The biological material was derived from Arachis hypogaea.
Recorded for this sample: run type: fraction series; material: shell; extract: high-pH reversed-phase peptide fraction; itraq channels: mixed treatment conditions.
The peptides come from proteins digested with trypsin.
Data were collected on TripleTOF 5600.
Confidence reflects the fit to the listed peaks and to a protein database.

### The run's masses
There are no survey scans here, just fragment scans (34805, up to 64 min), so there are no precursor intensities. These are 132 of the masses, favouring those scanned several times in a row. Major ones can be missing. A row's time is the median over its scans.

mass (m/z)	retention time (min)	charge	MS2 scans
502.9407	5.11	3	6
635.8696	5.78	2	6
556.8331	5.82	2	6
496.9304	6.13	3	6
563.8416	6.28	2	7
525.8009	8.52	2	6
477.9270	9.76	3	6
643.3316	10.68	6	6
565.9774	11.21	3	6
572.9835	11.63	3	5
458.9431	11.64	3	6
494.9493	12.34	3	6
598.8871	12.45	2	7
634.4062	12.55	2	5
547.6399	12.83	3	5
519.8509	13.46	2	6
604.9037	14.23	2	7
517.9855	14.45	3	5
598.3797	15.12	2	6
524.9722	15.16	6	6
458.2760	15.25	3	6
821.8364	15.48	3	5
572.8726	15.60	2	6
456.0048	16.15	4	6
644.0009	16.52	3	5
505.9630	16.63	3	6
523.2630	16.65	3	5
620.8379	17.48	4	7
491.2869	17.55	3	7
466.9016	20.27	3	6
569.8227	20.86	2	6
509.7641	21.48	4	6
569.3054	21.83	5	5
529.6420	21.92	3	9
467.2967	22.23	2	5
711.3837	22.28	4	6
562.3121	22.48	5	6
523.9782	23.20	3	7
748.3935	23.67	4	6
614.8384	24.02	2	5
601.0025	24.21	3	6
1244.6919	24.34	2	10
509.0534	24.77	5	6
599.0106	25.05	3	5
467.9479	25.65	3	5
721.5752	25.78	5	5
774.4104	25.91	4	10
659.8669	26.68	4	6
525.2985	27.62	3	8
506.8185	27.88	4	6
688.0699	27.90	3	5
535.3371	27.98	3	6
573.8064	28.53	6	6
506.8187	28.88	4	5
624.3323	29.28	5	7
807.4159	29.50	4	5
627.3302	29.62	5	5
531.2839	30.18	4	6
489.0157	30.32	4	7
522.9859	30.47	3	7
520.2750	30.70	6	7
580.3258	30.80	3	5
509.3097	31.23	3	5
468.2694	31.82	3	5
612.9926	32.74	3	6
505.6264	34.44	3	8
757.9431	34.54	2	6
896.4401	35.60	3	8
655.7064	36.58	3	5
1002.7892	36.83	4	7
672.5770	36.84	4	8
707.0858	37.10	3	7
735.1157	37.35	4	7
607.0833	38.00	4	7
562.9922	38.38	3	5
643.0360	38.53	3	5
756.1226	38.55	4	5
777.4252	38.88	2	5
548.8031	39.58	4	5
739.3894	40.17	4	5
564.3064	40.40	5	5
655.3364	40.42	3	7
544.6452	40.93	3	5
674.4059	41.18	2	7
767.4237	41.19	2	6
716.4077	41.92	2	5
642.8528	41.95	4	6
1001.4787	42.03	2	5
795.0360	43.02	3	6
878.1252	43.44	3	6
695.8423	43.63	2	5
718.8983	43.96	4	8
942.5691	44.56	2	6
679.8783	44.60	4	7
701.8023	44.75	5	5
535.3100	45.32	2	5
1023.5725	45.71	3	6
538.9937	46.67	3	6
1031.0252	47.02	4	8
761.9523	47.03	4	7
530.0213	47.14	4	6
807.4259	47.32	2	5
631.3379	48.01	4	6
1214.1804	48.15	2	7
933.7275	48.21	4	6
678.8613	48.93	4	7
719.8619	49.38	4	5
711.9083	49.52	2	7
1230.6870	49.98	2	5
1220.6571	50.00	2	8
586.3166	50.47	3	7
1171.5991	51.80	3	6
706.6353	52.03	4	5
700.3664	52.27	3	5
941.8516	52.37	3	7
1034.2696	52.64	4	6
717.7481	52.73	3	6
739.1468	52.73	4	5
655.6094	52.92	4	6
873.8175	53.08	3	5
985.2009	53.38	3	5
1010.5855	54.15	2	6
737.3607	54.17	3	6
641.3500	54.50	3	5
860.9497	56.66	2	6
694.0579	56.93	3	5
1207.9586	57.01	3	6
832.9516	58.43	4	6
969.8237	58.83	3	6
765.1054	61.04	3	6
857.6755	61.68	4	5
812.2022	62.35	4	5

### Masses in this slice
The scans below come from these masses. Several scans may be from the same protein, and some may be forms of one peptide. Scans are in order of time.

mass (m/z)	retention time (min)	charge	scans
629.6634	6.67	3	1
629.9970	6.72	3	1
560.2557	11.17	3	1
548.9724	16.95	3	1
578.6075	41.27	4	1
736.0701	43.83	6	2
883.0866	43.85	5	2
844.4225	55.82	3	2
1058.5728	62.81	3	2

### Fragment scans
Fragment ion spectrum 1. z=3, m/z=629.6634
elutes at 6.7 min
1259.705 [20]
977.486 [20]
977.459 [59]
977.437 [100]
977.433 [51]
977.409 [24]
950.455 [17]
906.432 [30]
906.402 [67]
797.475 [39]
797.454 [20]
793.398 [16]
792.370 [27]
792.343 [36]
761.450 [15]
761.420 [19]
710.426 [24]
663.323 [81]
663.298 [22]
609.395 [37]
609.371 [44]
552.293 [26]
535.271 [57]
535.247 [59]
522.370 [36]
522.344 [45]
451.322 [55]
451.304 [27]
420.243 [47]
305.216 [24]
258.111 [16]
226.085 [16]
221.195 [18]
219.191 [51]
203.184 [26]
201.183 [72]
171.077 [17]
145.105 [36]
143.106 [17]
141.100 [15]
Suggested sequence: [+304.2054]-DDQENALSTSAK[+304.2054] (99%)
Protein: SLH domain-containing protein (Ahy_B05g073956, A0A444YXI4)
Annotated peaks: 305.216 whole tag, 420.243 b_1, 451.322 y_1, 535.271 b_2, 609.395 y_3, 663.323 b_3, 710.426 y_4, 792.370 b_4, 797.475 y_5, 906.402 b_5, 977.437 b_6

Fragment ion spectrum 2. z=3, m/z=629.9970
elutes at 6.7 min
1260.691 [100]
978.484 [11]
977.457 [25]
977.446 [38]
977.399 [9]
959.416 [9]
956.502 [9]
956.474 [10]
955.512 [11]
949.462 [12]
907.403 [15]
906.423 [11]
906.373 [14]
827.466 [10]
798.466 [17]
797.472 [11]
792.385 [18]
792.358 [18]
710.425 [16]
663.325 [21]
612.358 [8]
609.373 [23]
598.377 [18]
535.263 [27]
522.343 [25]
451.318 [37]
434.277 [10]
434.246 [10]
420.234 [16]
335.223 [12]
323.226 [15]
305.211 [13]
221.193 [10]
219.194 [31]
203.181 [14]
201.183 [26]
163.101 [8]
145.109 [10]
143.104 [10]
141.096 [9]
Suggested sequence: [+304.2054]-DDQENALSTSAK[+304.2054] selected as M+1 (99%)
Protein: SLH domain-containing protein (Ahy_B05g073956, A0A444YXI4)
Annotated peaks: 305.211 whole tag, 420.234 b_1, 451.318 y_1, 535.263 b_2, 663.325 b_3, 710.425 y_4, 792.358 b_4, 797.472 y_5, 906.423 b_5, 977.446 b_6

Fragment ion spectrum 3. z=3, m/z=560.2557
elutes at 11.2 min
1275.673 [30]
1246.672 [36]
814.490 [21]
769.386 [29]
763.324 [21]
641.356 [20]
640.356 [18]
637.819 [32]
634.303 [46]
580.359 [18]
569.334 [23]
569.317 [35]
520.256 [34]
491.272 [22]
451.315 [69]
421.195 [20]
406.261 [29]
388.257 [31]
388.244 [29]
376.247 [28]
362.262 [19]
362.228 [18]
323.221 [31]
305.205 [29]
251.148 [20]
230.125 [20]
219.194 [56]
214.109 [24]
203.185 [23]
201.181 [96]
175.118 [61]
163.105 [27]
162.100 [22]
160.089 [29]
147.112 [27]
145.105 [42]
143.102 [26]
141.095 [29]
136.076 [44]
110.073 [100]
Suggested sequence: [+304.2054]-TYAEM[+15.9949]ENVMDR (99%)
Protein: GrpE protein homolog (Ahy_A07g031245, A0A445C3C5)
Annotated peaks: 136.076 Imm-Y, 175.118 y_1, 406.261 b_1, 520.256 y_4, 569.317 b_2, 634.303 y_5, 640.356 b_3

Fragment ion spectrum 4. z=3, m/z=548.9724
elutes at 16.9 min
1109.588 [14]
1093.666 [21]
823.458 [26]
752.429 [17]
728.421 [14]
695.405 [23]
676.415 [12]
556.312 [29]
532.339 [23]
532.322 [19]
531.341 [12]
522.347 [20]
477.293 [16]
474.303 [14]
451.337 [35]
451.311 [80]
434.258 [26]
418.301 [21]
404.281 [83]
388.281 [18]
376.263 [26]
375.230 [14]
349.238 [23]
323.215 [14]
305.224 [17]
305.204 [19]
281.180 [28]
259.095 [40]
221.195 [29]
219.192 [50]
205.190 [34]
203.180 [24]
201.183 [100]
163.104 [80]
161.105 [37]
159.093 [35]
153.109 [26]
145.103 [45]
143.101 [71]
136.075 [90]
Suggested sequence: [+304.2054]-VQYQANWK[+304.2054] (70%)
Protein: FAD-binding PCMH-type domain-containing protein (Ahy_Scaffold6g107927, A0A444WNX9), if the peptide is right
Annotated peaks: 136.075 Imm-Y, 159.093 Imm-W, 404.281 b_1, 451.311 y_1, 532.339 b_2, 695.405 b_3, 823.458 b_4

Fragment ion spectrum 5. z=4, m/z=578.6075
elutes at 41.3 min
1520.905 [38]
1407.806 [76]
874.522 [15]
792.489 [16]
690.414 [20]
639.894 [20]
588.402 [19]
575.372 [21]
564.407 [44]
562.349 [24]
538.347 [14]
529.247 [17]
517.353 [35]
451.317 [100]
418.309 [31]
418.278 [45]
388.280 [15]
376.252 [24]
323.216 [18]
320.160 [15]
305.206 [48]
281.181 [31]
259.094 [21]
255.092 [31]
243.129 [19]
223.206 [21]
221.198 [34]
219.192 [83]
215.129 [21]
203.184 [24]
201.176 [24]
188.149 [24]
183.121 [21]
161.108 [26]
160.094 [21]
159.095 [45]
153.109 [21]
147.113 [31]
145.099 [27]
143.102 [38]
Suggested sequence: [+304.2054]-LVAEK[+304.2054]EELLNLK[+304.2054] (99%)
Protein: GrpE protein homolog (Ahy_A07g031245, A0A445C3C5)
Annotated peaks: 451.317 y_1, 564.407 y_2, 575.372 b_5^2, 588.402 b_3, 639.894 b_6^2, 874.522 b_10^2, 1407.806 b_7, 1520.905 b_8

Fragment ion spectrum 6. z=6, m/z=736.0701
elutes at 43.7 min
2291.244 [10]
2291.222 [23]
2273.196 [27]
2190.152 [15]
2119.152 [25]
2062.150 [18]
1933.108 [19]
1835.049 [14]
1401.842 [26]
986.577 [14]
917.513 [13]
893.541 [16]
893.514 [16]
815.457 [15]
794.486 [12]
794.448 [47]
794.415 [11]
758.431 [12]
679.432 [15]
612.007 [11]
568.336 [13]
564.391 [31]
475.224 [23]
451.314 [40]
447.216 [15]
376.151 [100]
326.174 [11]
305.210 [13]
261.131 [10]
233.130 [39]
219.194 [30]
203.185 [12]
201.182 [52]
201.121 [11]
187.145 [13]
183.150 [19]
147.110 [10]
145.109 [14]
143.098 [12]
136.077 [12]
Suggested sequence: [+304.2054]-RQPEGPK[+304.2054]PGFMVEGATLETVTPIPYDVVN[+0.9840]DLK[+304.2054] (90%)
Protein: 60S ribosomal protein (Ahy_B06g080446, A0A444YI37)
Annotated peaks: 136.077 Imm-Y, 305.210 whole tag, 376.151 internal PYD, 451.314 y_1, 568.336 b_10^3, 612.007 b_11^3, 679.432 y_3, 794.448 y_4, 815.457 b_4, 893.514 y_5, 917.513 b_11^2, 1401.842 b_7, 1933.108 b_12, 2062.150 b_13, 2119.152 b_14, 2190.152 b_15, 2273.196 b_16-18, 2291.244 b_16

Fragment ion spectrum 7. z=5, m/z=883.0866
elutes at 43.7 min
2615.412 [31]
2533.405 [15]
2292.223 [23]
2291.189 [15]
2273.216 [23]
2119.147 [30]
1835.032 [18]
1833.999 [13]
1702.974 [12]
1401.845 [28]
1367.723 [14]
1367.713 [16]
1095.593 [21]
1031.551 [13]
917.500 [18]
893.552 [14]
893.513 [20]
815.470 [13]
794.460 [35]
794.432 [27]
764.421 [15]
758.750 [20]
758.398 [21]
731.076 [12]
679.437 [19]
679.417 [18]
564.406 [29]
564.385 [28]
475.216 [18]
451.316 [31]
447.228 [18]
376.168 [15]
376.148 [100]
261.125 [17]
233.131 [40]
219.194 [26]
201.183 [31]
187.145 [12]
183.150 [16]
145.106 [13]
Same neutral mass as scan 6, in a different charge state and at about the same time. Shared peaks include that scan's b_4, b_7, b_11^2, b_14, y_1, y_3, y_4 and y_5.
Suggested sequence: [+304.2054]-RQPEGPK[+304.2054]PGFMVEGATLETVTPIPYDVVN[+0.9840]DLK[+304.2054] (90%)
Protein: 60S ribosomal protein (Ahy_B06g080446, A0A444YI37)
Annotated peaks: 376.148 internal PYD, 451.316 y_1, 475.216 internal PYDV, 564.406 y_2, 679.437 y_3, 764.421 b_16^3, 794.460 y_4, 815.470 b_4, 893.513 y_5, 917.500 b_11^2, 1095.593 b_15^2, 1367.723 y_9, 1401.845 b_7, 1702.974 b_10, 1833.999 b_11, 2119.147 b_14, 2273.216 b_16-18, 2533.405 b_18

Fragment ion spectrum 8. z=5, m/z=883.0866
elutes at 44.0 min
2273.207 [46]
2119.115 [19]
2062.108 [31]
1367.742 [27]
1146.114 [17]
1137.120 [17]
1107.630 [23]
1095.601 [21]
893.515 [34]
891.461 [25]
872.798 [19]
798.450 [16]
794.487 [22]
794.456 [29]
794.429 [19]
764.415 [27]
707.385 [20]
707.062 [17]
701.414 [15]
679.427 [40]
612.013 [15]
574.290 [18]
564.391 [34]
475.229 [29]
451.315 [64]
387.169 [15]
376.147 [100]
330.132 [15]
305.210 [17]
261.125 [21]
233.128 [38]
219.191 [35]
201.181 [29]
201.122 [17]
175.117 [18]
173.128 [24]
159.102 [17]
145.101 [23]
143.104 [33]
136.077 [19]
The same precursor as scan 7 and at about the same time. Shared peaks include that scan's b_15^2, b_16^3, y_1, y_3, y_4, y_5 and y_9.
Suggested sequence: [+304.2054]-RQPEGPK[+304.2054]PGFMVEGATLETVTPIPYDVVN[+0.9840]DLK[+304.2054] (90%)
Protein: 60S ribosomal protein (Ahy_B06g080446, A0A444YI37)
Annotated peaks: 136.077 Imm-Y, 173.128 internal TV-28, 201.122 internal TV, 233.128 internal PY-28, 261.125 internal PY, 305.210 whole tag, 330.132 internal VN[+0.9840]D, 376.147 internal PYD, 451.315 y_1, 574.290 internal PYDVV, 612.013 b_11^3, 679.427 y_3, 701.414 b_7^2, 707.062 b_14^3, 764.415 b_16^3, 794.456 y_4, 798.450 b_4-17, 893.515 y_5, 1095.601 b_15^2, 1107.630 y_7, 1137.120 b_16-18^2, 1146.114 b_16^2, 1367.742 y_9, 2062.108 b_13, 2273.207 b_16-18

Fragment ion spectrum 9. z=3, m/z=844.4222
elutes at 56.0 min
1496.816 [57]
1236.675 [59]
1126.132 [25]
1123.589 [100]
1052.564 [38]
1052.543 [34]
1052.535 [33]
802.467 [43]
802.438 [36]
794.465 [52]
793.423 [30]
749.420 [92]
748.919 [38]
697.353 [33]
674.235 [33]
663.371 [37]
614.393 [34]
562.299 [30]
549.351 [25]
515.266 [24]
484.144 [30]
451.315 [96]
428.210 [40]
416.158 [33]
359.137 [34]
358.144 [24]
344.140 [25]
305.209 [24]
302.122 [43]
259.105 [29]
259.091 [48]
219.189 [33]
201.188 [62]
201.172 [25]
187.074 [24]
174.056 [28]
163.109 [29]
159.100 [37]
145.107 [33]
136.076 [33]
Suggested sequence: [+42.0106]-MQGGEEVSIEELASNLSTYK[+304.2054] (90%)
Protein: Survival of motor neuron-related-splicing factor 30 (Ahy_B01g056279, A0A445AYI5)
Annotated peaks: 136.076 Imm-Y, 174.056 b_1, 302.122 b_2, 305.209 whole tag, 359.137 b_3, 416.158 b_4, 451.315 y_1, 614.393 y_2, 674.235 b_6, 802.467 y_4

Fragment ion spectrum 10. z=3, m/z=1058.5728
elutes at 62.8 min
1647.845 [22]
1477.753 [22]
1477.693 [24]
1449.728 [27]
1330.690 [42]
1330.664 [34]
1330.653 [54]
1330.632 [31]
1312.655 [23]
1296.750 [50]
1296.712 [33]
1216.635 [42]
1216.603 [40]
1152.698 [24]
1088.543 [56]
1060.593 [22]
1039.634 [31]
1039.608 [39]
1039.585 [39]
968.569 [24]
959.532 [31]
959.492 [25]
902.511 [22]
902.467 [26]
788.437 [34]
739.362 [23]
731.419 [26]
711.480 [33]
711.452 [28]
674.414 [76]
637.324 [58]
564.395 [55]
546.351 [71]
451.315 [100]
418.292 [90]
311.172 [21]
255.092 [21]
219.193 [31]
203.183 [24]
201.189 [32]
Suggested sequence: [+304.2054]-LQQGGGGGEQGGFLGMVGSLAQEFLK[+304.2054] (99%)
Protein: Peptidase C14 caspase domain-containing protein (Ahy_B01g056446, A0A445AYU9)
Annotated peaks: 418.292 b_1, 451.315 y_1, 546.351 b_2, 564.395 y_2, 674.414 b_3, 711.480 y_3, 902.511 b_7, 959.532 b_8, 968.569 y_5, 1039.608 y_6, 1088.543 b_9, 1152.698 y_7, 1216.635 b_10, 1296.750 y_9, 1312.655 b_12-18, 1330.664 b_12, 1477.753 b_13, 1647.845 b_15

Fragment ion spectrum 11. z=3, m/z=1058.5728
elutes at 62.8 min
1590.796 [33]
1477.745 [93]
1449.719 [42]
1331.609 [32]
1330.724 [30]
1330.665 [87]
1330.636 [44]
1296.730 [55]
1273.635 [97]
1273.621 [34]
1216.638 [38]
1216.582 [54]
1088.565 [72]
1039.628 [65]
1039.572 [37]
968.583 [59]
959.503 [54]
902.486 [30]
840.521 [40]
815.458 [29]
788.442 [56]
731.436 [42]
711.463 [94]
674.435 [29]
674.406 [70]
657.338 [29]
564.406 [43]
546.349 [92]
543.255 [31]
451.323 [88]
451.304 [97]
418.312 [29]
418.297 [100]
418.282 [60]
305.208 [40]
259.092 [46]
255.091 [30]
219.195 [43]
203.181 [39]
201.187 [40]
The same precursor as scan 10 and at about the same time. Recurring here: scan 10's b_12, b_13, y_1, y_2, y_3, y_5, y_6 and y_9.
Suggested sequence: [+304.2054]-LQQGGGGGEQGGFLGMVGSLAQEFLK[+304.2054] (99%)
Protein: Peptidase C14 caspase domain-containing protein (Ahy_B01g056446, A0A445AYU9)
Annotated peaks: 418.297 b_1, 451.323 y_1, 546.349 b_2, 564.406 y_2, 674.406 b_3, 711.463 y_3, 731.436 b_4, 788.442 b_5, 840.521 y_4, 902.486 b_7, 959.503 b_8, 968.583 y_5, 1039.628 y_6, 1088.565 b_9, 1216.638 b_10, 1273.635 b_11, 1296.730 y_9, 1330.665 b_12, 1477.745 b_13, 1590.796 b_14

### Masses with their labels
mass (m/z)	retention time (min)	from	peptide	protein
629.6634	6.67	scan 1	[+304.2054]-DDQENALSTSAK[+304.2054]	SLH domain-containing protein (A0A444YXI4)
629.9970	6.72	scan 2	[+304.2054]-DDQENALSTSAK[+304.2054] selected as M+1	SLH domain-containing protein (A0A444YXI4)
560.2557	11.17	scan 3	[+304.2054]-TYAEM[+15.9949]ENVMDR	GrpE protein homolog (A0A445C3C5)
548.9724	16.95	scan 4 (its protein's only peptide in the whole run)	[+304.2054]-VQYQANWK[+304.2054] (uncertain)	FAD-binding PCMH-type domain-containing protein (A0A444WNX9), if the peptide is right (rests on one peptide)
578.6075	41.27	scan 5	[+304.2054]-LVAEK[+304.2054]EELLNLK[+304.2054]	GrpE protein homolog (A0A445C3C5)
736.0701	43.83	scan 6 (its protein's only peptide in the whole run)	[+304.2054]-RQPEGPK[+304.2054]PGFMVEGATLETVTPIPYDVVN[+0.9840]DLK[+304.2054]	60S ribosomal protein (A0A444YI37) (rests on one peptide)
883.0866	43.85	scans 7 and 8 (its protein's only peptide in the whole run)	[+304.2054]-RQPEGPK[+304.2054]PGFMVEGATLETVTPIPYDVVN[+0.9840]DLK[+304.2054]	60S ribosomal protein (A0A444YI37) (rests on one peptide)
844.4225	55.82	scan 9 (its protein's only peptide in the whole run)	[+42.0106]-MQGGEEVSIEELASNLSTYK[+304.2054]	Survival of motor neuron-related-splicing factor 30 (A0A445AYI5) (rests on one peptide)
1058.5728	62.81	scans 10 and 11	[+304.2054]-LQQGGGGGEQGGFLGMVGSLAQEFLK[+304.2054]	Peptidase C14 caspase domain-containing protein (A0A445AYU9)

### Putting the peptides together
- Scans 3 and 5: 2 peptides of GrpE protein homolog (Ahy_A07g031245, A0A445C3C5). These scans cover residues 867-878 and 892-902 of its 1044 residues.